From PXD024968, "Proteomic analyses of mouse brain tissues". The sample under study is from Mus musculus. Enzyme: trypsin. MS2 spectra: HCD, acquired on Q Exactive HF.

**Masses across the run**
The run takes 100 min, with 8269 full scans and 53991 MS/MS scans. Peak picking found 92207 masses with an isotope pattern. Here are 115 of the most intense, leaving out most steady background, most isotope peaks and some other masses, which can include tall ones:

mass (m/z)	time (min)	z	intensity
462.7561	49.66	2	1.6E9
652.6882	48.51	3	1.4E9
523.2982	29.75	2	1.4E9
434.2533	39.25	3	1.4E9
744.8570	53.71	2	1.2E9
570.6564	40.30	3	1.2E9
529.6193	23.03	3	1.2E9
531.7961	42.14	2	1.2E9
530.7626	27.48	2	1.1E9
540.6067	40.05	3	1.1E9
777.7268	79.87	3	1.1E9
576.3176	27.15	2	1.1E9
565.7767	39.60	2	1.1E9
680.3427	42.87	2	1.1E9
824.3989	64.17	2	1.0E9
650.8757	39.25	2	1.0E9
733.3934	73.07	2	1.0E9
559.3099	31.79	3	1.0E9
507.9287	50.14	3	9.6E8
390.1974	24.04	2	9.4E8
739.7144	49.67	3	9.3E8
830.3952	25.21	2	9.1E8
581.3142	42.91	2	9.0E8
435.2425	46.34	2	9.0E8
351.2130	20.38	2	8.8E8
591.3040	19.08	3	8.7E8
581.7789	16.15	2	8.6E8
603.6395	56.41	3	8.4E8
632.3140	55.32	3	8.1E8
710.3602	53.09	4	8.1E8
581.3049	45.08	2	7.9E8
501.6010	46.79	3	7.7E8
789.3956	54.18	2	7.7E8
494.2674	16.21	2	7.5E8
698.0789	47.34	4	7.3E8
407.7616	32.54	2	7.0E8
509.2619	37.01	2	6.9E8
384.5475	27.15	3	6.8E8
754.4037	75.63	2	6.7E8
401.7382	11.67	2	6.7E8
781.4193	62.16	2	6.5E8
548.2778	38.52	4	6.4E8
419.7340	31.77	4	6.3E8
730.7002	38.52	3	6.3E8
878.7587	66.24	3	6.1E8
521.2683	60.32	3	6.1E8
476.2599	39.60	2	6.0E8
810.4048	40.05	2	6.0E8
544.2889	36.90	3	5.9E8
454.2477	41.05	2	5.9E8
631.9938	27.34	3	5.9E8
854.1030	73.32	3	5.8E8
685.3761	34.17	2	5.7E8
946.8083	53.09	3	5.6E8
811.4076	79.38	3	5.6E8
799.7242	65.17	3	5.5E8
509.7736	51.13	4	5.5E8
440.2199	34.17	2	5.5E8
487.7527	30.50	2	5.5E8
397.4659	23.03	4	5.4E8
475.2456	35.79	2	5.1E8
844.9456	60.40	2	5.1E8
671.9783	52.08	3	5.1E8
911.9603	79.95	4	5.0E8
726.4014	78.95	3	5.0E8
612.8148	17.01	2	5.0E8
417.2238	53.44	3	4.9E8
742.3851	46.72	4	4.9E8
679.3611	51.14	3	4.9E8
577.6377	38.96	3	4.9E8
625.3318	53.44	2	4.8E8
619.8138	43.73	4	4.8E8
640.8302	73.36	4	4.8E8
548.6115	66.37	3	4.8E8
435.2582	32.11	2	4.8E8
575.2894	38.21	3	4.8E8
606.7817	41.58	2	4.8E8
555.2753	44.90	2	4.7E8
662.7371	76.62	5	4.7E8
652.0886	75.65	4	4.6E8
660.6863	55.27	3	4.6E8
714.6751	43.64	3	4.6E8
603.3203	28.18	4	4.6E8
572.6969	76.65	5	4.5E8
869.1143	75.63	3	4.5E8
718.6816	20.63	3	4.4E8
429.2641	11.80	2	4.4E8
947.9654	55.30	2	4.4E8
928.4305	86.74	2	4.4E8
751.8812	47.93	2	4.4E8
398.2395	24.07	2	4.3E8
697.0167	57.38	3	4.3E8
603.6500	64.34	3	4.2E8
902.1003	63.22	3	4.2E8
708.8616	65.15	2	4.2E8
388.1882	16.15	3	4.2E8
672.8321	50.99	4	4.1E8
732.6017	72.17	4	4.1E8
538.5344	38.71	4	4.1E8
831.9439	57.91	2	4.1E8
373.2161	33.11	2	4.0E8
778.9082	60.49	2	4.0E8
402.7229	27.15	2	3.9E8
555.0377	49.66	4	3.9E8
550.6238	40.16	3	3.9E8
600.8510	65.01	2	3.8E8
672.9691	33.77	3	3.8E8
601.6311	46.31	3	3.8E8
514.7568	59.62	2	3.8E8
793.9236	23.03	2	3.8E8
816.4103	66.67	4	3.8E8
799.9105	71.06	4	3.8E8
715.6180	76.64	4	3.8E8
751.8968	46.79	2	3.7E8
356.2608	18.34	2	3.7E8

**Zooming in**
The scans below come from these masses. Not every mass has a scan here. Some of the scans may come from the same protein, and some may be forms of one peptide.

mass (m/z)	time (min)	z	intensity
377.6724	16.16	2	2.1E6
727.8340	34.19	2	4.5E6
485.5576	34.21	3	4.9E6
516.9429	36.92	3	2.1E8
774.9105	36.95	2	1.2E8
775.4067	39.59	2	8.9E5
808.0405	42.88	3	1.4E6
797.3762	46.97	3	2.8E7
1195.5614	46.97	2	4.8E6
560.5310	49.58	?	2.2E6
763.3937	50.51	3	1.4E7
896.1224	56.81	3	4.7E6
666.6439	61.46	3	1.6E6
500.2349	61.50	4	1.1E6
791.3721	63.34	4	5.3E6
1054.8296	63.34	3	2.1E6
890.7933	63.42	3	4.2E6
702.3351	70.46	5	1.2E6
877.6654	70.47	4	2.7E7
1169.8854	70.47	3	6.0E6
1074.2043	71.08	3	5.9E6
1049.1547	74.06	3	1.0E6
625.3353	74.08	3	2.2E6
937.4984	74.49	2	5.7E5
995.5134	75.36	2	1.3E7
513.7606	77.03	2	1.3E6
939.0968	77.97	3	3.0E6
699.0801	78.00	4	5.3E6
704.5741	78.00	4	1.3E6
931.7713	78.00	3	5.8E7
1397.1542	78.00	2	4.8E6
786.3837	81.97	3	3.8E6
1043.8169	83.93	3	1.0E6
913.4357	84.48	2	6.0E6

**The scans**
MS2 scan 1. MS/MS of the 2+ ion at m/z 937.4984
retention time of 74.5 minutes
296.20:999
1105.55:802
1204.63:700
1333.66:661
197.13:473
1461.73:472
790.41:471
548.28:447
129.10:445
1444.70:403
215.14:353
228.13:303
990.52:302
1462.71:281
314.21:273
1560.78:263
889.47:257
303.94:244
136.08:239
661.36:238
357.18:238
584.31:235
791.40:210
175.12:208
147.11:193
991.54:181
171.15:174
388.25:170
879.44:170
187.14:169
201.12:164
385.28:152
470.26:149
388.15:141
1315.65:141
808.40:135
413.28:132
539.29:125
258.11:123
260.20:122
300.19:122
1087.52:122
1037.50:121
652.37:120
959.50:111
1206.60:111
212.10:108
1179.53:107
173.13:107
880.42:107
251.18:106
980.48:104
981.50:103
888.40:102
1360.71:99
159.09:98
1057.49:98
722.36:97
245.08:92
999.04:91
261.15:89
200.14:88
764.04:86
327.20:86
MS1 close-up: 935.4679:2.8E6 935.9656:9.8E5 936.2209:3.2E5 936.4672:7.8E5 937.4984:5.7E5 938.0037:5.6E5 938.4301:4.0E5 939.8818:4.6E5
ID: ITVVQEVDTVEIC[+57.0215]GALK - 99%
Assigned peaks: 147.11 -> y1 +K; 260.20 -> y2 +L; 388.25 -> y4 +GA; 548.28 -> y5 +C[+57.0215]; 661.36 -> y6 +I; 790.41 -> y7 +E; 889.47 -> y8 +V; 990.52 -> y9 +T; 1105.55 -> y10 +D; 1204.63 -> y11 +V; 1333.66 -> y12 +E; 1461.73 -> y13 +Q; 1560.78 -> y14 +V; 215.14 -> b2 +IT; 314.21 -> b3 +V; 413.28 -> b4 +V; 129.10 -> y1-H2O; 1315.65 -> y12-H2O; 1444.70 -> y13-NH3; 722.36 -> y13-H2O^2; 197.13 -> b2-H2O; 296.20 -> b3-H2O; 652.37 -> b6-H2O; 187.14 -> a2; 385.28 -> a4; 173.13 -> int. TV-CO; 200.14 -> int. VQ-CO; 201.12 -> int. TV; 228.13 -> int. VQ; 258.11 -> int. QE; 300.19 -> int. TVV; 327.20 -> int. VVQ; 357.18 -> int. VQE

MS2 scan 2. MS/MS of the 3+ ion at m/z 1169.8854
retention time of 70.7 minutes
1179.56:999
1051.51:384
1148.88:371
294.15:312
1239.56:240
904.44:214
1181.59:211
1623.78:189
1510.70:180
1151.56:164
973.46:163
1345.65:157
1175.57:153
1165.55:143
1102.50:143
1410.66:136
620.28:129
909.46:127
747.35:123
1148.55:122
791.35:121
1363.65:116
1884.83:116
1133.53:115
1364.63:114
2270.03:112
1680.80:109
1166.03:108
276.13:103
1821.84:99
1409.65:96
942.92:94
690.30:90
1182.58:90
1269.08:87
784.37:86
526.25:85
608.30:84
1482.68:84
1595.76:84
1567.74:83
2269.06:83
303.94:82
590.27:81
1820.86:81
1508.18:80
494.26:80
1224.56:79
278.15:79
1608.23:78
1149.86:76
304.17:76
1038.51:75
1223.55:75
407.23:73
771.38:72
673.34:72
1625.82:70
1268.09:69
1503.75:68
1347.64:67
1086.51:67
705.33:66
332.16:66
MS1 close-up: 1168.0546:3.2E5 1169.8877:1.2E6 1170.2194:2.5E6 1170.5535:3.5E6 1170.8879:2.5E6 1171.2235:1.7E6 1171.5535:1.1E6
ID: FRC[+57.0215]PETLFQPSFIGMESAGIHETTYNSIM[+15.9949]K - 99%
Assigned peaks: 294.15 -> y2 +M[+15.9949]K; 407.23 -> y3 +I; 494.26 -> y4 +S; 608.30 -> y5 +N; 771.38 -> y6 +Y; 973.46 -> y8 +TT; 1102.50 -> y9 +E; 1239.56 -> y10 +H; 620.28 -> y10^2; 1409.65 -> y12 +GI; 705.33 -> y12^2; 1567.74 -> y14 +SA; 784.37 -> y14^2; 1884.83 -> y17 +GME; 942.92 -> y17^2; 304.17 -> b2 +FR; 690.30 -> b5 +C[+57.0215]PE; 791.35 -> b6 +T; 904.44 -> b7 +L; 1051.51 -> b8 +F; 526.25 -> b8^2; 1179.56 -> b9 +Q; 590.27 -> b9^2; 1363.65 -> b11 +PS; 1510.70 -> b12 +F; 1623.78 -> b13 +I; 1680.80 -> b14 +G; 2269.06 -> b20; 1268.09 -> b22^2 +HE; 276.13 -> y2-H2O; 909.46 -> y8-CH4SO; 1038.51 -> y9-CH4SO; 1175.57 -> y10-CH4SO; 673.34 -> y12-CH4SO^2; 1345.65 -> b11-H2O; 747.35 -> b12-NH3^2; 1151.56 -> a9; 1148.55 -> precursor-CH4SO^3; 332.16 -> int. PSF; 1148.88 -> precursor-CH4SO^3 M+1; 1410.66 -> y12 M+1

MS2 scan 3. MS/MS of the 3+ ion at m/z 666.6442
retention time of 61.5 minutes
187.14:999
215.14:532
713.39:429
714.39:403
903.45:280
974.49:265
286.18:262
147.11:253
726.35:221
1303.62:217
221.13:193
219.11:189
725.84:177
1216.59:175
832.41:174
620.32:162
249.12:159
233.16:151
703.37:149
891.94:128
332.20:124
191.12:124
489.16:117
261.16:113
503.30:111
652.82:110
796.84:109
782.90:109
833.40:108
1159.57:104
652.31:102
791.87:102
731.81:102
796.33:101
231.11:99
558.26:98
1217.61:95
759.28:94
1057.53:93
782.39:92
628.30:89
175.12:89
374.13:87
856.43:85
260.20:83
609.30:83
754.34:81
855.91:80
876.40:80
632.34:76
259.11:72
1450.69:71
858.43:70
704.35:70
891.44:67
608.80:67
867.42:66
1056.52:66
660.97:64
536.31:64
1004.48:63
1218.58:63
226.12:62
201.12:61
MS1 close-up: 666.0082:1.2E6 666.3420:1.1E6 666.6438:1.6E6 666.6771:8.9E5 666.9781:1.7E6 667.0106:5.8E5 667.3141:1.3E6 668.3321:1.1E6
ID: DGDKNNDGRIDFDEFLK - 90%
Assigned peaks: 147.11 -> y1 +K; 260.20 -> y2 +L; 536.31 -> y4 +EF; 620.32 -> y10^2; 791.87 -> y13^2 +NND; 855.91 -> y14^2 +K; 628.30 -> y16^3 +GD; 759.28 -> b7; 731.81 -> b13^2; 796.33 -> b14^2 +E; 1450.69 -> y12-H2O; 725.84 -> y12-H2O^2; 726.35 -> y12-NH3^2; 660.97 -> precursor-NH3^3; 796.84 -> b14^2 M+1

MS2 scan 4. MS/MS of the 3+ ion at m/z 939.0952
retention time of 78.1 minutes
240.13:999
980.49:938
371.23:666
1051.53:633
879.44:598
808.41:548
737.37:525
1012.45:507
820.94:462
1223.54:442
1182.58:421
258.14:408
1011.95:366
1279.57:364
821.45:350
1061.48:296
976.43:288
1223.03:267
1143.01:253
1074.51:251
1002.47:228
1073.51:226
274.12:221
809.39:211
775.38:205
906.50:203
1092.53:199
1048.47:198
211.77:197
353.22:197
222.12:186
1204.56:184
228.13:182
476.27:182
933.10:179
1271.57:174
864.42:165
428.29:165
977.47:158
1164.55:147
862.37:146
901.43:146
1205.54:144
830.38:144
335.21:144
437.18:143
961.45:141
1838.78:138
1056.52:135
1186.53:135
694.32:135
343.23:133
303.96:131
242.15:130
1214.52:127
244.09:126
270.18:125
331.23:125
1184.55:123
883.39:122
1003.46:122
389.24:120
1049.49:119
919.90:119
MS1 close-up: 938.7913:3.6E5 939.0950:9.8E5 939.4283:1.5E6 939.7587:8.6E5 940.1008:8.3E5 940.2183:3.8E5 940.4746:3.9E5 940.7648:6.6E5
ID: EKLC[+57.0215]YVALDFENEMATAASSSSLEK with a sodium ion in place of a proton (+21.982 Da); the site is not settled - 90%
Assigned peaks: 389.24 -> y3 +LEK; 476.27 -> y4 +S; 737.37 -> y7 +SSS; 808.41 -> y8 +A; 879.44 -> y9 +A; 980.49 -> y10 +T; 1051.53 -> y11 +A; 1182.58 -> y12 +M; 862.37 -> y16^2; 1838.78 -> y17 +D; 919.90 -> y17^2; 976.43 -> y18^2 +L; 1011.95 -> y19^2 +A; 1061.48 -> y20^2 +V; 1143.01 -> y21^2 +Y; 1223.03 -> y22^2 +C[+57.0215]; 1279.57 -> y23^2 +L; 258.14 -> b2 +EK; 371.23 -> b3 +L; 694.32 -> b5 +C[+57.0215]Y; 864.42 -> b7 +VA; 1092.53 -> b9 +LD; 1164.55 -> y12-H2O; 1214.52 -> y22-NH3^2; 240.13 -> b2-H2O; 353.22 -> b3-H2O; 775.38 -> b6-H2O; 343.23 -> a3; 933.10 -> precursor-H2O^3; 244.09 -> int. NE; 274.12 -> int. LC[+57.0215]; 437.18 -> int. LC[+57.0215]Y; 1012.45 -> y19^2 M+1; 1223.54 -> y22^2 M+1

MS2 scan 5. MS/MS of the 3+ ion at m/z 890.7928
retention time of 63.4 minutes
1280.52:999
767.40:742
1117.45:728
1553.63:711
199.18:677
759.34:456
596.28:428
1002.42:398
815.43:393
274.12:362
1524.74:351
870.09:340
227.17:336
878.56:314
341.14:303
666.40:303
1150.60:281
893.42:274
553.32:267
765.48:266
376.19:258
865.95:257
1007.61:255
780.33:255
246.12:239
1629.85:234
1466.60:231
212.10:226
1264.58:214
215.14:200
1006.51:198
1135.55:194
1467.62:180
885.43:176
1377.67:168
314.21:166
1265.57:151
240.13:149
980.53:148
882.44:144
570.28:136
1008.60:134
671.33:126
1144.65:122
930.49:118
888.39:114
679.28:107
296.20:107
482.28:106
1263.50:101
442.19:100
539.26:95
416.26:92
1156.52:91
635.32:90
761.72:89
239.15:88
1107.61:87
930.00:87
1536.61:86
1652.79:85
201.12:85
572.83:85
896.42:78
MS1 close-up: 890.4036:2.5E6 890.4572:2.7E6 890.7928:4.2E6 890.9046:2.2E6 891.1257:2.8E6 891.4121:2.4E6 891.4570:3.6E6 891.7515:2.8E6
ID: C[+57.0215]IVPNEN[+0.9840]KTPGVMDSFLVLHQLR via the M+2 peak - 45%; alternatively C[+57.0215]IVPN[+0.9840]ENKTPGVMDSFLVLHQLR via the M+2 peak - 35%; alternatively C[+57.0215]IVPNENKTPGVMDSFLVLHQLR via the M+3 peak - 10%
A deamidated peptide is hard to tell from a heavier isotope of the unmodified one.
Assigned peaks under the best match: 416.26 -> y3 +QLR; 553.32 -> y4 +H; 666.40 -> y5 +L; 765.48 -> y6 +V; 878.56 -> y7 +L; 274.12 -> b2 +C[+57.0215]I; 1008.60 -> y8-NH3; 246.12 -> a2

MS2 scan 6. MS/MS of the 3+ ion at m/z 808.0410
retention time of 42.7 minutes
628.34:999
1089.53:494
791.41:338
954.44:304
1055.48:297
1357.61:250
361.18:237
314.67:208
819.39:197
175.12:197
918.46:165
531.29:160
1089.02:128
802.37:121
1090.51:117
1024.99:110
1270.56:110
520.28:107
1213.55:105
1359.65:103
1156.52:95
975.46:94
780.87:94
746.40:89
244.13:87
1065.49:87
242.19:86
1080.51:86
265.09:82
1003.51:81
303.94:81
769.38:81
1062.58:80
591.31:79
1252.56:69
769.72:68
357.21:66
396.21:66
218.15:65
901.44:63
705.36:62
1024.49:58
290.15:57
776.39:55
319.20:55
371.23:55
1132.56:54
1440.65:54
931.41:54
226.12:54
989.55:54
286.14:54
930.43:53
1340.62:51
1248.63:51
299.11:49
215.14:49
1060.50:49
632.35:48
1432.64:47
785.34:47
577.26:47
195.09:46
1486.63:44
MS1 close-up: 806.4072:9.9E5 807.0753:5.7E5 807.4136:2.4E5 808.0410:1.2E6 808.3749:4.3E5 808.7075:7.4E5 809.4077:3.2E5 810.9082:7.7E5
ID: KDLYANNVM[+15.9949]SGGTTM[+31.9898]YPGIADR - 90%
Assigned peaks: 175.12 -> y1 +R; 290.15 -> y2 +D; 361.18 -> y3 +A; 531.29 -> y5 +GI; 628.34 -> y6 +P; 314.67 -> y6^2; 791.41 -> y7 +Y; 396.21 -> y7^2; 954.44 -> y8 +M[+31.9898]; 1055.48 -> y9 +T; 1156.52 -> y10 +T; 1213.55 -> y11 +G; 1270.56 -> y12 +G; 1357.61 -> y13 +S; 802.37 -> y15^2 +VM[+15.9949]; 244.13 -> b2 +KD; 357.21 -> b3 +L; 520.28 -> b4 +Y; 591.31 -> b5 +A; 705.36 -> b6 +N; 819.39 -> b7 +N; 918.46 -> b8 +V; 1065.49 -> b9 +M[+15.9949]; 1252.56 -> y12-H2O; 1440.65 -> y14-CH4SO; 1486.63 -> y14-H2O; 226.12 -> b2-H2O; 901.44 -> b8-NH3; 265.09 -> int. TM[+31.9898]

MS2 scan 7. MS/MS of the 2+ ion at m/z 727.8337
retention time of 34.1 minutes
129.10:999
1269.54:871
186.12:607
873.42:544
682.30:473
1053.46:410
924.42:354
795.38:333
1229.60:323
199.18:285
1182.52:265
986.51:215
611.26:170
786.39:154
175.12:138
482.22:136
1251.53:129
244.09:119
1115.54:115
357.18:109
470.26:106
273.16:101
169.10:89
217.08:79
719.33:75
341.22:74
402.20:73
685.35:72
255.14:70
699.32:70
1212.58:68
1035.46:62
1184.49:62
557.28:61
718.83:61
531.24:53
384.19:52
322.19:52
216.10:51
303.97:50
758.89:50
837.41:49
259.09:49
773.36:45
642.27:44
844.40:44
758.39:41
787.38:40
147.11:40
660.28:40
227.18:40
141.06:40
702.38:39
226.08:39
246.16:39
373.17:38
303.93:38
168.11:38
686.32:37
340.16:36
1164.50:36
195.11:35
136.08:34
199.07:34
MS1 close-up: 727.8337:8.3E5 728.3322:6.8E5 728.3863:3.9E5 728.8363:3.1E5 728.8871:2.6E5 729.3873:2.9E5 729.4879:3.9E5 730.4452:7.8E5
ID: GKSEEELAEC[+57.0215]FR - 99%
Assigned peaks: 175.12 -> y1 +R; 322.19 -> y2 +F; 482.22 -> y3 +C[+57.0215]; 611.26 -> y4 +E; 682.30 -> y5 +A; 795.38 -> y6 +L; 924.42 -> y7 +E; 1053.46 -> y8 +E; 1182.52 -> y9 +E; 1269.54 -> y10 +S; 699.32 -> y11^2 +K; 186.12 -> b2 +GK; 273.16 -> b3 +S; 402.20 -> b4 +E; 531.24 -> b5 +E; 660.28 -> b6 +E; 773.36 -> b7 +L; 844.40 -> b8 +A; 1035.46 -> y8-H2O; 1164.50 -> y9-H2O; 1251.53 -> y10-H2O; 168.11 -> b2-H2O; 169.10 -> b2-NH3; 255.14 -> b3-H2O; 384.19 -> b4-H2O; 642.27 -> b6-H2O; 718.83 -> precursor-H2O^2; 719.33 -> precursor-NH3^2; 199.07 -> int. SE-H2O; 217.08 -> int. SE; 259.09 -> int. EE

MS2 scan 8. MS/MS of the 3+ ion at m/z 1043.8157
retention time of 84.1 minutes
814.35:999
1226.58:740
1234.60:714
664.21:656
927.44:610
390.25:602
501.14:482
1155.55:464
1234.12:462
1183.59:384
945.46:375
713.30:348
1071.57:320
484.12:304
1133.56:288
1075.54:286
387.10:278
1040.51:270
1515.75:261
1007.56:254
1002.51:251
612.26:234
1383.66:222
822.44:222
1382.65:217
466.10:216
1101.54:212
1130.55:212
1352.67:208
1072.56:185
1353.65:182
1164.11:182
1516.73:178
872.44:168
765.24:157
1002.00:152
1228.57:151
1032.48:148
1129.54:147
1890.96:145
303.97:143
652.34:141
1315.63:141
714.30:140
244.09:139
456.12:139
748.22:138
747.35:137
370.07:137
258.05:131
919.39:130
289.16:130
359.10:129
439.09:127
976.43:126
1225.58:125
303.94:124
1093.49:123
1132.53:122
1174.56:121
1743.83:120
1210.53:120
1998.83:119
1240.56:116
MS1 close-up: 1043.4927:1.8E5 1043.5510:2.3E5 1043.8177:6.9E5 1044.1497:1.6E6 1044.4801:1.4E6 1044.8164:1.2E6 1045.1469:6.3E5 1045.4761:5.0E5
ID: LFC[+57.0215]SGTVSSATFLESC[+57.0215]GVADLITTC[+57.0215]YGGR - 90%
Assigned peaks: 289.16 -> y3 +GGR; 612.26 -> y5 +C[+57.0215]Y; 713.30 -> y6 +T; 814.35 -> y7 +T; 927.44 -> y8 +I; 1040.51 -> y9 +L; 1155.55 -> y10 +D; 1226.58 -> y11 +A; 1382.65 -> y13 +GV; 747.35 -> b7-H2O; 1093.49 -> b11-H2O; 1240.56 -> b12-H2O; 1353.65 -> b13-H2O; 1383.66 -> y13 M+1

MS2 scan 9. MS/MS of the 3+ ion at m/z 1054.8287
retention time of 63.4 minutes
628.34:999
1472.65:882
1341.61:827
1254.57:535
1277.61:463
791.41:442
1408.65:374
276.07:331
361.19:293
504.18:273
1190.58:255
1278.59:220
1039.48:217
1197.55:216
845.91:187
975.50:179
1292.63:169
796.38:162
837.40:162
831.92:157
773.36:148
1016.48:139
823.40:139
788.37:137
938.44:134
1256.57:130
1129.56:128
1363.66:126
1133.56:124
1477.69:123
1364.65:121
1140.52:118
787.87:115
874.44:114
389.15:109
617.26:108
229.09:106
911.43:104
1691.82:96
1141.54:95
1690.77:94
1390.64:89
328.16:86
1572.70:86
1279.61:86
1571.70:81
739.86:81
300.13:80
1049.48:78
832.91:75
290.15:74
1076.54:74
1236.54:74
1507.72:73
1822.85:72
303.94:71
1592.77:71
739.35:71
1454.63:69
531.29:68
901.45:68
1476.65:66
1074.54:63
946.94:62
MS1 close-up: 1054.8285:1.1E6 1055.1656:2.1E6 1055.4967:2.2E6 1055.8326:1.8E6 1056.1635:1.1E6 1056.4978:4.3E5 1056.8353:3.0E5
Relative to scan 6, this peptide measures about 740.36 Da heavier. Shared peaks include scan 6's y2, y3, y5, y6 and y7.
ID: C[+57.0215]DIDIRKDLYANNVMSGGTTM[+15.9949]YPGIADR - 99%
Assigned peaks: 290.15 -> y2 +DR; 361.19 -> y3 +A; 531.29 -> y5 +GI; 628.34 -> y6 +P; 791.41 -> y7 +Y; 938.44 -> y8 +M[+15.9949]; 1039.48 -> y9 +T; 1140.52 -> y10 +T; 1197.55 -> y11 +G; 1254.57 -> y12 +G; 1341.61 -> y13 +S; 1472.65 -> y14 +M; 1571.70 -> y15 +V; 276.07 -> b2 +C[+57.0215]D; 389.15 -> b3 +I; 504.18 -> b4 +D; 617.26 -> b5 +I; 773.36 -> b6 +R; 901.45 -> b7 +K; 1016.48 -> b8 +D; 1129.56 -> b9 +L; 1292.63 -> b10 +Y; 1363.66 -> b11 +A; 1477.69 -> b12 +N; 739.35 -> b12^2; 796.38 -> b13^2 +N; 845.91 -> b14^2 +V; 911.43 -> b15^2 +M; 874.44 -> y8-CH4SO; 1133.56 -> y11-CH4SO; 1190.58 -> y12-CH4SO; 1277.61 -> y13-CH4SO; 1408.65 -> y14-CH4SO; 1454.63 -> y14-H2O; 1507.72 -> y15-CH4SO; 787.87 -> b13-NH3^2; 837.40 -> b14-NH3^2; 229.09 -> int. NN; 300.13 -> int. ANN; 328.16 -> int. NNV; 739.86 -> b12^2 M+1; 788.37 -> b13-NH3^2 M+1; 1572.70 -> y15 M+1

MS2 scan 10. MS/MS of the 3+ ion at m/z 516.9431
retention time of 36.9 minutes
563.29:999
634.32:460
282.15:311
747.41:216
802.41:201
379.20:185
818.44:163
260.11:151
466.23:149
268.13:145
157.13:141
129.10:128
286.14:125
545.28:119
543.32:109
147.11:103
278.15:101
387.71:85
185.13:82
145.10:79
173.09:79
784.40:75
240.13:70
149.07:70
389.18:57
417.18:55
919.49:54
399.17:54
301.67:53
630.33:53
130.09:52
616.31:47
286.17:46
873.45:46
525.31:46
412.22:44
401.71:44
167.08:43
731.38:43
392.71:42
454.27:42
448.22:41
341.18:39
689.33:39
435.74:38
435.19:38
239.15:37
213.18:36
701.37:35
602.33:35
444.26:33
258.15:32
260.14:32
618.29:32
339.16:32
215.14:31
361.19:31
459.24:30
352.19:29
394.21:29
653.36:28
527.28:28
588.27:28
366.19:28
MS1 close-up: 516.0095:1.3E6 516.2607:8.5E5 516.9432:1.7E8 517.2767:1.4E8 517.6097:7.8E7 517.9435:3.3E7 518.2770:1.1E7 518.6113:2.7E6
ID: MQKEITALAPSTMK - 99%
Assigned peaks: 147.11 -> y1 +K; 278.15 -> y2 +M; 379.20 -> y3 +T; 466.23 -> y4 +S; 563.29 -> y5 +P; 282.15 -> y5^2; 634.32 -> y6 +A; 747.41 -> y7 +L; 818.44 -> y8 +A; 919.49 -> y9 +T; 260.11 -> b2 +MQ; 630.33 -> b5 +KEI; 731.38 -> b6 +T; 366.19 -> b6^2; 802.41 -> b7 +A; 401.71 -> b7^2; 129.10 -> y1-H2O; 130.09 -> y1-NH3; 361.19 -> y3-H2O; 448.22 -> y4-H2O; 545.28 -> y5-H2O; 616.31 -> y6-H2O; 784.40 -> b7-H2O; 392.71 -> b7-H2O^2; 602.33 -> a5; 145.10 -> int. TA-CO; 157.13 -> int. AL-CO; 173.09 -> int. TA; 185.13 -> int. AL; 215.14 -> int. IT; 240.13 -> int. KE-H2O; 258.15 -> int. KE; 268.13 -> int. PST-H2O; 286.14 -> int. PST; 417.18 -> int. PSTM

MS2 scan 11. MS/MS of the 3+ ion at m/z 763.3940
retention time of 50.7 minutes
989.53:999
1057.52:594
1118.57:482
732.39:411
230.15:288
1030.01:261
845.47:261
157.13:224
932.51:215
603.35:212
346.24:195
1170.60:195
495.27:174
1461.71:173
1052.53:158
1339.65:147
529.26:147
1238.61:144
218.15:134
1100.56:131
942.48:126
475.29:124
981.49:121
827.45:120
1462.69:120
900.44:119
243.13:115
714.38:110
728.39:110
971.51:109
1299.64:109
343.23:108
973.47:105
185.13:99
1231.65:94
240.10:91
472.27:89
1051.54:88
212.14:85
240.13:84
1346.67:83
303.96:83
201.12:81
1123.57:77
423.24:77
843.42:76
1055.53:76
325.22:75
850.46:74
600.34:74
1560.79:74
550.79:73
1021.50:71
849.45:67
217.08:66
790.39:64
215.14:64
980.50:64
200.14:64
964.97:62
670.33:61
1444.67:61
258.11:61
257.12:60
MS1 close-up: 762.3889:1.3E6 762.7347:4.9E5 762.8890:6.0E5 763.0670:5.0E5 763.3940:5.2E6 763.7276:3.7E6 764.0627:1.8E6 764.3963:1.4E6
ID: no peptide assigned

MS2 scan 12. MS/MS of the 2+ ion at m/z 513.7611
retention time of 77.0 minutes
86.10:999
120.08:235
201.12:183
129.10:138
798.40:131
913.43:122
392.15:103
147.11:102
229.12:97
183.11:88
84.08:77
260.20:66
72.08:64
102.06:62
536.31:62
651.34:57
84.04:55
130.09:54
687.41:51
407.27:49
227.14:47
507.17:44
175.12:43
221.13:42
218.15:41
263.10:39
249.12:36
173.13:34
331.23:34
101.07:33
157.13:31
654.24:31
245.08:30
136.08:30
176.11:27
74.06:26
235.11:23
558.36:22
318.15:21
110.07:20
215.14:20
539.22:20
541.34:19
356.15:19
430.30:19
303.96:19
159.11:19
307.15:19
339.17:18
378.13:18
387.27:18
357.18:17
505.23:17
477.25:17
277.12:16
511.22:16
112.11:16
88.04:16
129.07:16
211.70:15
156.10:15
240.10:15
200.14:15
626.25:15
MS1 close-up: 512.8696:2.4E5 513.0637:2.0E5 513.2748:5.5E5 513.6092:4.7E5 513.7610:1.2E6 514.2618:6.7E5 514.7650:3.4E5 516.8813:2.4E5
Compared with scan 3, the neutral mass is about 971.40 Da lighter. The peaks in common include that scan's y1, y2 and y4.
ID: IDFDEFLK - 99%
Assigned peaks: 147.11 -> y1 +K; 260.20 -> y2 +L; 407.27 -> y3 +F; 536.31 -> y4 +E; 651.34 -> y5 +D; 798.40 -> y6 +F; 913.43 -> y7 +D; 229.12 -> b2 +ID; 129.10 -> y1-H2O; 130.09 -> y1-NH3; 201.12 -> a2; 235.11 -> int. DF-CO; 245.08 -> int. DE; 263.10 -> int. DF; 277.12 -> int. EF; 378.13 -> int. DFD; 392.15 -> int. FDE; 505.23 -> int. DEFL; 507.17 -> int. DFDE; 84.04 -> immonium E-H2O; 84.08 -> immonium K-NH3; 86.10 -> immonium L/I; 88.04 -> immonium D; 102.06 -> immonium E; 120.08 -> immonium F
Probably co-isolated: FTSVTDSLEQVLAK [z=3] - 218.15 -> y2; 249.12 -> b2; 331.23 -> y3; 430.30 -> y4; 558.36 -> y5; 687.41 -> y6

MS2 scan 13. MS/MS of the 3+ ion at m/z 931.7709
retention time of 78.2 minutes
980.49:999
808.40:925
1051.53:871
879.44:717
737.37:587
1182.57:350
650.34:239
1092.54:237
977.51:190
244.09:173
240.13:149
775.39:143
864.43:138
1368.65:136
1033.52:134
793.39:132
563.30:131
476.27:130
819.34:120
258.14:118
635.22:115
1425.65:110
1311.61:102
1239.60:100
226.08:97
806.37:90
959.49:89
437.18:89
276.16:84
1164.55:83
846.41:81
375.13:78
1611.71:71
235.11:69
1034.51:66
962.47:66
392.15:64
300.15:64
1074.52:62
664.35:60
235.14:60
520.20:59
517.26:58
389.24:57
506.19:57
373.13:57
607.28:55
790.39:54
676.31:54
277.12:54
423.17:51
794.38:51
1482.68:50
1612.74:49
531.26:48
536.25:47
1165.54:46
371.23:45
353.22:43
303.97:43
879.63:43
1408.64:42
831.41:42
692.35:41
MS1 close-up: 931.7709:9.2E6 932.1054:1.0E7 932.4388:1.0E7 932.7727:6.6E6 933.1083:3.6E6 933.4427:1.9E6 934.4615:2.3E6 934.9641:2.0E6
Relative to scan 4, the neutral mass is about 21.97 Da lighter. Shared peaks include scan 4's y3, y4, y7, y8, y9, y10, y11 and y12.
ID: EKLC[+57.0215]YVALDFENEMATAASSSSLEK - 99%
Assigned peaks: 276.16 -> y2 +EK; 389.24 -> y3 +L; 476.27 -> y4 +S; 563.30 -> y5 +S; 650.34 -> y6 +S; 737.37 -> y7 +S; 808.40 -> y8 +A; 879.44 -> y9 +A; 980.49 -> y10 +T; 1051.53 -> y11 +A; 1182.57 -> y12 +M; 1311.61 -> y13 +E; 1425.65 -> y14 +N; 258.14 -> b2 +EK; 371.23 -> b3 +L; 531.26 -> b4 +C[+57.0215]; 793.39 -> b6 +YV; 864.43 -> b7 +A; 977.51 -> b8 +L; 1092.54 -> b9 +D; 1239.60 -> b10 +F; 1368.65 -> b11 +E; 1482.68 -> b12 +N; 1611.71 -> b13 +E; 806.37 -> b13^2; 790.39 -> y8-H2O; 962.47 -> y10-H2O; 1033.52 -> y11-H2O; 1034.51 -> y11-NH3; 517.26 -> y11-H2O^2; 1164.55 -> y12-H2O; 1165.54 -> y12-NH3; 1408.64 -> y14-NH3; 240.13 -> b2-H2O; 353.22 -> b3-H2O; 676.31 -> b5-H2O; 775.39 -> b6-H2O; 846.41 -> b7-H2O; 959.49 -> b8-H2O; 1074.52 -> b9-H2O; 226.08 -> int. EN-H2O; 244.09 -> int. EN; 277.12 -> int. FE; 300.15 -> int. ALD; 373.13 -> int. ENE; 375.13 -> int. NEM; 392.15 -> int. DFE; 423.17 -> int. C[+57.0215]YV; 437.18 -> int. LC[+57.0215]Y; 506.19 -> int. DFEN; 520.20 -> int. FENE; 536.25 -> int. LC[+57.0215]YV

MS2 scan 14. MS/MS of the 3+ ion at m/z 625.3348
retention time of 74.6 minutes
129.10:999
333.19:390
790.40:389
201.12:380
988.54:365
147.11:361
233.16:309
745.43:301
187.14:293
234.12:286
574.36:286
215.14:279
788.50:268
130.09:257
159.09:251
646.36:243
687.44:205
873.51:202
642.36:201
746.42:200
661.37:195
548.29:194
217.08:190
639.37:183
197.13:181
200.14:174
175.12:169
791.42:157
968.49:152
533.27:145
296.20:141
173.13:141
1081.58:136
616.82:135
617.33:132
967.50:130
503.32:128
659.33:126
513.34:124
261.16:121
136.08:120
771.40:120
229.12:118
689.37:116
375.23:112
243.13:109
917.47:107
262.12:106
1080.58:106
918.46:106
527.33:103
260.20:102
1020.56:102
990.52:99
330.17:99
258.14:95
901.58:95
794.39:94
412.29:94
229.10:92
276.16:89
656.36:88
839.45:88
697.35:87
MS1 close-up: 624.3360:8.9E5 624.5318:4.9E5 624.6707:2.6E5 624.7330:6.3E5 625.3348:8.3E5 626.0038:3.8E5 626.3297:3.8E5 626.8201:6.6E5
Same neutral mass as scan 1, in a different charge state and at about the same time. The peaks in common include that scan's b2, y1, y2, y5, y6, y7 and y9.
ID: ITVVQEVDTVEIC[+57.0215]GALK - 90%
Assigned peaks: 147.11 -> y1 +K; 260.20 -> y2 +L; 548.29 -> y5 +C[+57.0215]GA; 661.37 -> y6 +I; 790.40 -> y7 +E; 990.52 -> y9 +TV; 215.14 -> b2 +IT; 129.10 -> y1-H2O; 130.09 -> y1-NH3; 197.13 -> b2-H2O; 296.20 -> b3-H2O; 967.50 -> b9-H2O; 968.49 -> b9-NH3; 187.14 -> a2

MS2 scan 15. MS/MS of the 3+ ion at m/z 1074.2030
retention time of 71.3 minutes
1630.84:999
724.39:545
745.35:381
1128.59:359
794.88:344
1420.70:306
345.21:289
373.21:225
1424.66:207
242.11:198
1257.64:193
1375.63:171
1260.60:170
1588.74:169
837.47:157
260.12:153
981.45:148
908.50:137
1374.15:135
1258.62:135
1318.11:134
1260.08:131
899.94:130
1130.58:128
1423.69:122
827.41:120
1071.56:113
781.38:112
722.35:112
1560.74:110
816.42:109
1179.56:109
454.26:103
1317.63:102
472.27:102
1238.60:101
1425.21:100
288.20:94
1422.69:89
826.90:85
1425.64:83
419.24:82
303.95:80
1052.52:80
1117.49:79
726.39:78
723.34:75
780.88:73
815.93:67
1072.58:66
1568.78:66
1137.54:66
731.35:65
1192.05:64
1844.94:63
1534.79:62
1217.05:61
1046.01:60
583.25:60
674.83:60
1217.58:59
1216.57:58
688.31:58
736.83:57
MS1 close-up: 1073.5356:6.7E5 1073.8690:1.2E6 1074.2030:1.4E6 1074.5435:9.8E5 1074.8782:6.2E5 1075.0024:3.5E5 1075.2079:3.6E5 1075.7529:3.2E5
ID: TTGIVLDSGDGVTHNVPIYEGYALPHAIMR with an aluminium ion in place of three protons (+23.958 Da) (unlocalised) - 40%
Assigned peaks: 419.24 -> y3 +IMR; 724.39 -> y6 +PHA; 837.47 -> y7 +L; 908.50 -> y8 +A; 1071.56 -> y9 +Y; 1128.59 -> y10 +G; 1257.64 -> y11 +E; 1420.70 -> y12 +Y; 1630.84 -> y14 +PI; 815.93 -> y14^2; 1217.58 -> y22^2; 1424.66 -> y26^2; 260.12 -> b3 +TTG; 373.21 -> b4 +I; 472.27 -> b5 +V; 242.11 -> b3-H2O; 454.26 -> b5-H2O; 345.21 -> a4

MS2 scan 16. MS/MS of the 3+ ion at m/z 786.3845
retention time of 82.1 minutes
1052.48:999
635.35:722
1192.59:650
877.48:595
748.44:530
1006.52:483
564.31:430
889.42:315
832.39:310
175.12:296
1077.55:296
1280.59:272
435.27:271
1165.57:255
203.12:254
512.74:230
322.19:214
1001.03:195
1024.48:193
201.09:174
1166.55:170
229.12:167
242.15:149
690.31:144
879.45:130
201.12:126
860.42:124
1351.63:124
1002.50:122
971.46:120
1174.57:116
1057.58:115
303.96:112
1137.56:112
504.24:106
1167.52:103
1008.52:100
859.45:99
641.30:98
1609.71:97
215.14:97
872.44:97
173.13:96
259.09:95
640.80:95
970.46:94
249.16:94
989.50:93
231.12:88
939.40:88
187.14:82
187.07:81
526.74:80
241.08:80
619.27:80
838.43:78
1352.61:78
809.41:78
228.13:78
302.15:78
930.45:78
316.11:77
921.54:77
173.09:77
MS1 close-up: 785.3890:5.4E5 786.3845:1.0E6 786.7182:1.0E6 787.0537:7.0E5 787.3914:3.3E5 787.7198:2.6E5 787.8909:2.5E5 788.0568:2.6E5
ID: IFDRNADGYIDAEELAEIFR - 99%
Assigned peaks: 175.12 -> y1 +R; 322.19 -> y2 +F; 435.27 -> y3 +I; 564.31 -> y4 +E; 635.35 -> y5 +A; 748.44 -> y6 +L; 877.48 -> y7 +E; 1006.52 -> y8 +E; 1077.55 -> y9 +A; 1192.59 -> y10 +D; 832.39 -> b7; 889.42 -> b8 +G; 1052.48 -> b9 +Y; 526.74 -> b9^2; 1165.57 -> b10 +I; 1280.59 -> b11 +D; 640.80 -> b11^2; 1351.63 -> b12 +A; 1609.71 -> b14 +EE; 989.50 -> y8-NH3; 1174.57 -> y10-H2O; 1024.48 -> a9; 1137.56 -> a10; 173.09 -> int. AE-CO; 187.07 -> int. AD; 201.09 -> int. AE; 201.12 -> int. ID-CO; 229.12 -> int. ID; 241.08 -> int. EE-H2O; 259.09 -> int. EE; 316.11 -> int. DAE; 641.30 -> b11^2 M+1

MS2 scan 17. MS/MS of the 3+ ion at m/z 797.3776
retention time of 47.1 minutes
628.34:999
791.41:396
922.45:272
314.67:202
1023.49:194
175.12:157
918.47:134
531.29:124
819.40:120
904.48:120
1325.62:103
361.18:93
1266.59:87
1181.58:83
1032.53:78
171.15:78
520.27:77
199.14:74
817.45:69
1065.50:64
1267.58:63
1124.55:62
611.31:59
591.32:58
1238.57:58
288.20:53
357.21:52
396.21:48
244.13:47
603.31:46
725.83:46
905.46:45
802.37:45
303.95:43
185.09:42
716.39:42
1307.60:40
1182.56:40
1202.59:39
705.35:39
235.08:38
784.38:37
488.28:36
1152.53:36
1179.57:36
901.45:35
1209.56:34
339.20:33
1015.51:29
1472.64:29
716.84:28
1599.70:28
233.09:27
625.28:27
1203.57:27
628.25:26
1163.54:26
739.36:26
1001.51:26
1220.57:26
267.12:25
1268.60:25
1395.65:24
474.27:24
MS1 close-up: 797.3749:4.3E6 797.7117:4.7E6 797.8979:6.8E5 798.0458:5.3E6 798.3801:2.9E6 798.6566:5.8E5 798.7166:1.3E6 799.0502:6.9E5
Compared with scan 6, the neutral mass is about 31.99 Da lighter. Recurring here: that scan's b9, y1, y3, y5, y6, y6^2, y7 and y7^2. Moved by the same mass: that scan's y8 to 922.45, y9 to 1023.49, y10 to 1124.55, y12 to 1238.57, y13 to 1325.62.
ID: KDLYANNVM[+15.9949]SGGTTMYPGIADR - 99%
Assigned peaks: 175.12 -> y1 +R; 361.18 -> y3 +AD; 474.27 -> y4 +I; 531.29 -> y5 +G; 628.34 -> y6 +P; 314.67 -> y6^2; 791.41 -> y7 +Y; 396.21 -> y7^2; 922.45 -> y8 +M; 1023.49 -> y9 +T; 1124.55 -> y10 +T; 1238.57 -> y12 +GG; 1325.62 -> y13 +S; 1472.64 -> y14 +M[+15.9949]; 244.13 -> b2 +KD; 357.21 -> b3 +L; 520.27 -> b4 +Y; 591.32 -> b5 +A; 705.35 -> b6 +N; 819.40 -> b7 +N; 918.47 -> b8 +V; 1065.50 -> b9 +M[+15.9949]; 1152.53 -> b10 +S; 1209.56 -> b11 +G; 1599.70 -> b15; 611.31 -> y6-NH3; 1163.54 -> y11-H2O; 1220.57 -> y12-H2O; 1307.60 -> y13-H2O; 339.20 -> b3-H2O; 802.37 -> b7-NH3; 901.45 -> b8-NH3; 1001.51 -> b9-CH4SO; 1202.59 -> b12-CH4SO; 625.28 -> b12-NH3^2; 725.83 -> b14-H2O^2; 233.09 -> int. TM; 235.08 -> int. M[+15.9949]S
Probably co-isolated: VVESM[+15.9949]QSTLDAEIR [z=2] - 199.14 -> b2; 288.20 -> y2; 488.28 -> y4; 603.31 -> y5; 716.39 -> y6; 904.48 -> y8; 1032.53 -> y9; 1179.57 -> y10; 1266.59 -> y11; 1395.65 -> y12

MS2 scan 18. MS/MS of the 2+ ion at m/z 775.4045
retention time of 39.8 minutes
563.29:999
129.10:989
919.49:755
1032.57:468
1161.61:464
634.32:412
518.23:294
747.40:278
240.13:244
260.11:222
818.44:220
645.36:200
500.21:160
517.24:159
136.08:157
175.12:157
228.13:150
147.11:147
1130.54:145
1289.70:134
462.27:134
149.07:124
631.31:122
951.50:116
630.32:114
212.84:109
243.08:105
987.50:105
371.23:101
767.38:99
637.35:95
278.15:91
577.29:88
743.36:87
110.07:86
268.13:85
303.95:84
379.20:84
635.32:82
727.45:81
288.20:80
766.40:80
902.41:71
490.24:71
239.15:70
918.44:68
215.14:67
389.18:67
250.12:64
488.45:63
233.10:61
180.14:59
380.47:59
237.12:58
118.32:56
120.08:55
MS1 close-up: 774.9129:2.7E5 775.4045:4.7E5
Relative to scan 10, the neutral mass is about 0.99 Da heavier. Recurring here: scan 10's y1, y2, y3, y5, y6, y7, y8 and y9. Moved by the same mass: scan 10's b5 to 631.31.
ID: MQ[+0.9840]KEITALAPSTMK - 70%; alternatively MQKEITALAPSTMK via the M+1 peak - 20%
A deamidated peptide is hard to tell from a heavier isotope of the unmodified one.
Assigned peaks under the best match: 147.11 -> y1 +K; 278.15 -> y2 +M; 379.20 -> y3 +T; 563.29 -> y5 +PS; 634.32 -> y6 +A; 747.40 -> y7 +L; 818.44 -> y8 +A; 919.49 -> y9 +T; 1032.57 -> y10 +I; 1161.61 -> y11 +E; 1289.70 -> y12 +K; 645.36 -> y12^2; 389.18 -> b3 +MQ[+0.9840]K; 518.23 -> b4 +E; 631.31 -> b5 +I; 987.50 -> b9; 129.10 -> y1-H2O; 243.08 -> b2-H2O; 500.21 -> b4-H2O; 577.29 -> b11-H2O^2; 233.10 -> a2; 766.40 -> precursor-H2O^2; 215.14 -> int. IT

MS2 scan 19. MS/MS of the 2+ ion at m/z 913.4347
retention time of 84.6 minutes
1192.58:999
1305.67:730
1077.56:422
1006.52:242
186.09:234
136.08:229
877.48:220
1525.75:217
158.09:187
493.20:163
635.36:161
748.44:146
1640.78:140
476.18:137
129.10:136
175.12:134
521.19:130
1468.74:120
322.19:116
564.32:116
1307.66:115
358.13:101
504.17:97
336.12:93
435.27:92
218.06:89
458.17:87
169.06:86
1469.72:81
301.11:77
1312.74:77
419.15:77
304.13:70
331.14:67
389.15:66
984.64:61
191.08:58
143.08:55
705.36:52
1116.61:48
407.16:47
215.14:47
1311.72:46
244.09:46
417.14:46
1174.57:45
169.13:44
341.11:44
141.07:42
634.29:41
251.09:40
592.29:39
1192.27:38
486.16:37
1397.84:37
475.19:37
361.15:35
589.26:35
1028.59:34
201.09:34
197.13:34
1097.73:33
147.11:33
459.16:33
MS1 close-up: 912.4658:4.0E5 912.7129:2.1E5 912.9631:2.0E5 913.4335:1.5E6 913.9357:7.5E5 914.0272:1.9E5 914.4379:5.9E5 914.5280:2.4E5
Against scan 16, the neutral mass is about 531.28 Da lighter. Recurring here: that scan's y3, y4, y5, y6, y7, y8, y9 and y10. Moved by the same mass: that scan's b7 to 301.11 (b3 here), b8 to 358.13 (b4 here), b9 to 521.19 (b5 here), b10 to 634.29 (b6 here).
ID: NADGYIDAEELAEIFR - 99%
Assigned peaks: 175.12 -> y1 +R; 322.19 -> y2 +F; 435.27 -> y3 +I; 564.32 -> y4 +E; 635.36 -> y5 +A; 748.44 -> y6 +L; 877.48 -> y7 +E; 1006.52 -> y8 +E; 1077.56 -> y9 +A; 1192.58 -> y10 +D; 1305.67 -> y11 +I; 1468.74 -> y12 +Y; 1525.75 -> y13 +G; 1640.78 -> y14 +D; 186.09 -> b2 +NA; 301.11 -> b3 +D; 358.13 -> b4 +G; 521.19 -> b5 +Y; 634.29 -> b6 +I; 1174.57 -> y10-H2O; 169.06 -> b2-NH3; 341.11 -> b4-NH3; 504.17 -> b5-NH3; 158.09 -> a2; 493.20 -> a5; 201.09 -> int. AE; 244.09 -> int. ADG; 336.12 -> int. DGY; 407.16 -> int. ADGY; 136.08 -> immonium Y

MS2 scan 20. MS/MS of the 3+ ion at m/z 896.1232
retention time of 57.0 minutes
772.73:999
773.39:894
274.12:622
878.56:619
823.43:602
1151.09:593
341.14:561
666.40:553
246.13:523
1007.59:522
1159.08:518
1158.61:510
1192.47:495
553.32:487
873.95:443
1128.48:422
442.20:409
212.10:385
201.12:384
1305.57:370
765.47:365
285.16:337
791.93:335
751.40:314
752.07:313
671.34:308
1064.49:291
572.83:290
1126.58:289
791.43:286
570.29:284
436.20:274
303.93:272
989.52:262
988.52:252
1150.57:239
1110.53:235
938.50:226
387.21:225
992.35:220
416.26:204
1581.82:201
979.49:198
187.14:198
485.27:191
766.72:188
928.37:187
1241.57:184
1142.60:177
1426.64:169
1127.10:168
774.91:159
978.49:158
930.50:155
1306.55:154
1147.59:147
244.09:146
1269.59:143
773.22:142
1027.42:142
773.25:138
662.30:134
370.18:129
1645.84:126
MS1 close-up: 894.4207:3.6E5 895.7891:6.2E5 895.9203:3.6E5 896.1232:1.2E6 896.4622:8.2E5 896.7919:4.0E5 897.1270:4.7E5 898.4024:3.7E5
ID: no reliable match

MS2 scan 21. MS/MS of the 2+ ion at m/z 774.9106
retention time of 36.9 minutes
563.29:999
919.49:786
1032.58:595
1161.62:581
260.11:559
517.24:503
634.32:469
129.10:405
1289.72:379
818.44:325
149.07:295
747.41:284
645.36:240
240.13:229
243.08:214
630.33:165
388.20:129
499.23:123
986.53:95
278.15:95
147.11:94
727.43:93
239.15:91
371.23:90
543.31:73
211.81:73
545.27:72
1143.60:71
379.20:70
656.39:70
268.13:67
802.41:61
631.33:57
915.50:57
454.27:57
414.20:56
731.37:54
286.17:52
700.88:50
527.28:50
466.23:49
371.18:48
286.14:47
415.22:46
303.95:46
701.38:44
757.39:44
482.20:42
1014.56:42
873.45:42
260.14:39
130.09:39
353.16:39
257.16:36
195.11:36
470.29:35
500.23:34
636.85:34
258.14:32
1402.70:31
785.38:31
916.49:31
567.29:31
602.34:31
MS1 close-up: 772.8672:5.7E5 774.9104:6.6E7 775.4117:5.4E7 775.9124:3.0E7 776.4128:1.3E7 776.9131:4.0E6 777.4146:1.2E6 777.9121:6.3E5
The same neutral mass as scan 10, in a different charge state and at about the same time. Shared peaks include scan 10's y2, y3, y4, y5, y6, y7, y8 and y9.
ID: MQKEITALAPSTMK - 99%
Assigned peaks: 147.11 -> y1 +K; 278.15 -> y2 +M; 379.20 -> y3 +T; 466.23 -> y4 +S; 563.29 -> y5 +P; 634.32 -> y6 +A; 747.41 -> y7 +L; 818.44 -> y8 +A; 919.49 -> y9 +T; 1032.58 -> y10 +I; 1161.62 -> y11 +E; 1289.72 -> y12 +K; 645.36 -> y12^2; 260.11 -> b2 +MQ; 388.20 -> b3 +K; 517.24 -> b4 +E; 731.37 -> b6 +IT; 802.41 -> b7 +A; 915.50 -> b8 +L; 986.53 -> b9 +A; 1402.70 -> b13; 129.10 -> y1-H2O; 130.09 -> y1-NH3; 260.14 -> y2-H2O; 545.27 -> y5-H2O; 1014.56 -> y10-H2O; 1143.60 -> y11-H2O; 636.85 -> y12-NH3^2; 243.08 -> b2-NH3; 371.18 -> b3-NH3; 499.23 -> b4-H2O; 785.38 -> b7-NH3; 240.13 -> int. KE-H2O; 257.16 -> int. QK; 258.14 -> int. KE; 268.13 -> int. PST-H2O; 286.14 -> int. PST; 286.17 -> int. ITA; 371.23 -> int. KEI; 415.22 -> int. EITA

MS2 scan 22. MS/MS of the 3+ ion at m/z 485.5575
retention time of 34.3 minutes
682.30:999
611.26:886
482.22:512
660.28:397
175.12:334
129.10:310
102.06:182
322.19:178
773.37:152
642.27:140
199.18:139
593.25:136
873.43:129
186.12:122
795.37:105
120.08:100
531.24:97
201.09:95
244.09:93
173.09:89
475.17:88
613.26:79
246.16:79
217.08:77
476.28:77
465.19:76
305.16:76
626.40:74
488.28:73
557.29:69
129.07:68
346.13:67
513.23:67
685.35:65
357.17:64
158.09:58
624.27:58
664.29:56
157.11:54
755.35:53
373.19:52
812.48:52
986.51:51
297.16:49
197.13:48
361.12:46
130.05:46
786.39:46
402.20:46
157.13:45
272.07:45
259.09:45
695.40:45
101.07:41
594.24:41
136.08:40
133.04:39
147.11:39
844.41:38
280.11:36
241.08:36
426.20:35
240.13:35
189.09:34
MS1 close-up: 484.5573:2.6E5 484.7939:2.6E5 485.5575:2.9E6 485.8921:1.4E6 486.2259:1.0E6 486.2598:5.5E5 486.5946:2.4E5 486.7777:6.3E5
The same neutral mass as scan 7, in a different charge state and at about the same time. Shared peaks include that scan's b7, b8, y1, y2, y3, y4, y5 and y6.
ID: GKSEEELAEC[+57.0215]FR - 99%
Assigned peaks: 175.12 -> y1 +R; 322.19 -> y2 +F; 482.22 -> y3 +C[+57.0215]; 611.26 -> y4 +E; 682.30 -> y5 +A; 795.37 -> y6 +L; 186.12 -> b2 +GK; 402.20 -> b4 +SE; 531.24 -> b5 +E; 660.28 -> b6 +E; 773.37 -> b7 +L; 844.41 -> b8 +A; 157.11 -> y1-H2O; 158.09 -> y1-NH3; 305.16 -> y2-NH3; 465.19 -> y3-NH3; 593.25 -> y4-H2O; 664.29 -> y5-H2O; 513.23 -> b5-H2O; 642.27 -> b6-H2O; 755.35 -> b7-H2O; 173.09 -> int. AE-CO; 189.09 -> int. SE-CO; 201.09 -> int. AE; 217.08 -> int. SE; 241.08 -> int. EE-H2O; 259.09 -> int. EE; 346.13 -> int. SEE; 361.12 -> int. AEC[+57.0215]; 475.17 -> int. SEEE; 102.06 -> immonium E; 120.08 -> immonium F; 133.04 -> immonium C(cam)

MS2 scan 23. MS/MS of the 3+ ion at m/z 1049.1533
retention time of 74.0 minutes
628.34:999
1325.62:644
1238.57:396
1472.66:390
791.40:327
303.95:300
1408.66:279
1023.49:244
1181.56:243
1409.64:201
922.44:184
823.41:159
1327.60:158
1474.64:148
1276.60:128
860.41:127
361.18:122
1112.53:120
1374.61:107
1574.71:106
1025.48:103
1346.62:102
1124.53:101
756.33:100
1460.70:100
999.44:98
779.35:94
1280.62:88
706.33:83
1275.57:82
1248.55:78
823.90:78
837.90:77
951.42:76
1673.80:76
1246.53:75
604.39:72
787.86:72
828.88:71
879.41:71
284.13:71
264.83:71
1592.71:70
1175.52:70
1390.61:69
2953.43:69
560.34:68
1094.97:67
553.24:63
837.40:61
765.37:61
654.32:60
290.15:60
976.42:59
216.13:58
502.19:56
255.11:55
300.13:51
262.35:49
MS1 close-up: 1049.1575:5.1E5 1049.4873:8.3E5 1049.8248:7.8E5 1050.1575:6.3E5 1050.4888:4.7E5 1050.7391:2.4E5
Against scan 9, the neutral mass is about 17.03 Da lighter. The peaks in common include that scan's y2, y3, y6, y7 and y14. Shifted by that mass, divided by the ion's charge: scan 9's b6 to 756.33, b8 to 999.44, b9 to 1112.53, b11 to 1346.62, b13^2 to 787.86.
ID: C[+39.9949]DIDIRKDLYANNVM[+15.9949]SGGTTMYPGIADR - 65%
Assigned peaks: 290.15 -> y2 +DR; 361.18 -> y3 +A; 628.34 -> y6 +PGI; 791.40 -> y7 +Y; 922.44 -> y8 +M; 1023.49 -> y9 +T; 1124.53 -> y10 +T; 1181.56 -> y11 +G; 1238.57 -> y12 +G; 1325.62 -> y13 +S; 1472.66 -> y14 +M[+15.9949]; 756.33 -> b6; 999.44 -> b8 +KD; 1112.53 -> b9 +L; 1346.62 -> b11 +YA; 1460.70 -> b12 +N; 1574.71 -> b13 +N; 787.86 -> b13^2; 1673.80 -> b14 +V; 837.40 -> b14^2; 779.35 -> b13-NH3^2; 828.88 -> b14-NH3^2; 1327.60 -> b24-H2O^2; 300.13 -> int. ANN; 837.90 -> b14^2 M+1

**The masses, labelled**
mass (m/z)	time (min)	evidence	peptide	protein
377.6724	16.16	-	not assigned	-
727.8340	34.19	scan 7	GKSEEELAEC[+57.0215]FR	Tnnc2
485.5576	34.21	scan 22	GKSEEELAEC[+57.0215]FR	Tnnc2
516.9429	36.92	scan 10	MQKEITALAPSTMK	Acta1 (or a close relative)
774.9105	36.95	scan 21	MQKEITALAPSTMK	Acta1 (or a close relative)
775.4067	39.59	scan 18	MQ[+0.9840]KEITALAPSTMK (uncertain)	Acta1 (or a close relative)
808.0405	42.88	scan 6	KDLYANNVM[+15.9949]SGGTTM[+31.9898]YPGIADR	Acta1
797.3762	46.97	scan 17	KDLYANNVM[+15.9949]SGGTTMYPGIADR	Acta1
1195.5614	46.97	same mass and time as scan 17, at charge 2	KDLYANNVM[+15.9949]SGGTTMYPGIADR	Acta1
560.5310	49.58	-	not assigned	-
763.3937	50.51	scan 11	not assigned	-
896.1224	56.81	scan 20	not assigned	-
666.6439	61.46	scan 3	DGDKNNDGRIDFDEFLK	Tnnc2
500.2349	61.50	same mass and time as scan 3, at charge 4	DGDKNNDGRIDFDEFLK	Tnnc2
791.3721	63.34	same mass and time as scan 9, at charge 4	C[+57.0215]DIDIRKDLYANNVMSGGTTM[+15.9949]YPGIADR	Acta1
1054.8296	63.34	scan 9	C[+57.0215]DIDIRKDLYANNVMSGGTTM[+15.9949]YPGIADR	Acta1
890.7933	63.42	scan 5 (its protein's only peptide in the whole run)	C[+57.0215]IVPNEN[+0.9840]KTPGVMDSFLVLHQLR via the M+2 peak (uncertain)	Myh7b (rests on one peptide)
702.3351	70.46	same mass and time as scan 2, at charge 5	FRC[+57.0215]PETLFQPSFIGMESAGIHETTYNSIM[+15.9949]K	Acta1 (or a close relative)
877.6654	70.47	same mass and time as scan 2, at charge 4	FRC[+57.0215]PETLFQPSFIGMESAGIHETTYNSIM[+15.9949]K	Acta1 (or a close relative)
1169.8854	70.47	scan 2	FRC[+57.0215]PETLFQPSFIGMESAGIHETTYNSIM[+15.9949]K	Acta1 (or a close relative)
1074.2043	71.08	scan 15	TTGIVLDSGDGVTHNVPIYEGYALPHAIMR with an aluminium ion in place of three protons (+23.958 Da); the site is not settled (only a guess)	Acta1 (or a close relative), if the peptide is right
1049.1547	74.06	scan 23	C[+39.9949]DIDIRKDLYANNVM[+15.9949]SGGTTMYPGIADR (uncertain)	Acta1, if the peptide is right
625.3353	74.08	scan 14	ITVVQEVDTVEIC[+57.0215]GALK	Gpd1
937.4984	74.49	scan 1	ITVVQEVDTVEIC[+57.0215]GALK	Gpd1
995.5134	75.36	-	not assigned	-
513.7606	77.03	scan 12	IDFDEFLK	Tnnc2
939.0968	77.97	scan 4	EKLC[+57.0215]YVALDFENEMATAASSSSLEK, carrying a sodium ion in place of a proton (+21.982 Da) at an undetermined site	Acta1 (or a close relative)
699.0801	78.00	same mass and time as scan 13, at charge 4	EKLC[+57.0215]YVALDFENEMATAASSSSLEK	Acta1 (or a close relative)
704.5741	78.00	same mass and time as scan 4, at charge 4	EKLC[+57.0215]YVALDFENEMATAASSSSLEK and a sodium ion in place of a proton (+21.982 Da), position not fixed by the fragments	Acta1 (or a close relative)
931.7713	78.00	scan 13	EKLC[+57.0215]YVALDFENEMATAASSSSLEK	Acta1 (or a close relative)
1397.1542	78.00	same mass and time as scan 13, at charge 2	EKLC[+57.0215]YVALDFENEMATAASSSSLEK	Acta1 (or a close relative)
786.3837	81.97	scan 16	IFDRNADGYIDAEELAEIFR	Tnnc2
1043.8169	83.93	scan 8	LFC[+57.0215]SGTVSSATFLESC[+57.0215]GVADLITTC[+57.0215]YGGR	Gpd1
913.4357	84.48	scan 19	NADGYIDAEELAEIFR	Tnnc2

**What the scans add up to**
- Scans 1, 8 and 14: 2 peptides of Glycerol-3-phosphate dehydrogenase [NAD(+)], cytoplasmic (Gpd1, P13707). These scans cover residues 188-204 and 241-269 of its 349 residues.
- Scans 2, 4, 6, 9, 10, 13, 17, 18 and 21: 5 peptides of Actin, alpha skeletal muscle (Acta1, P68134). These scans cover residues 216-240 and 257-328 of its 377 residues. 3 of the peptides could also come from a close relative. Scans 15 and 23 may belong here too.
- Scans 3, 7, 12, 16, 19 and 22: 5 peptides of Troponin C, skeletal muscle (Tnnc2, P20801). These scans cover residues 90-121 and 138-154 of its 160 residues.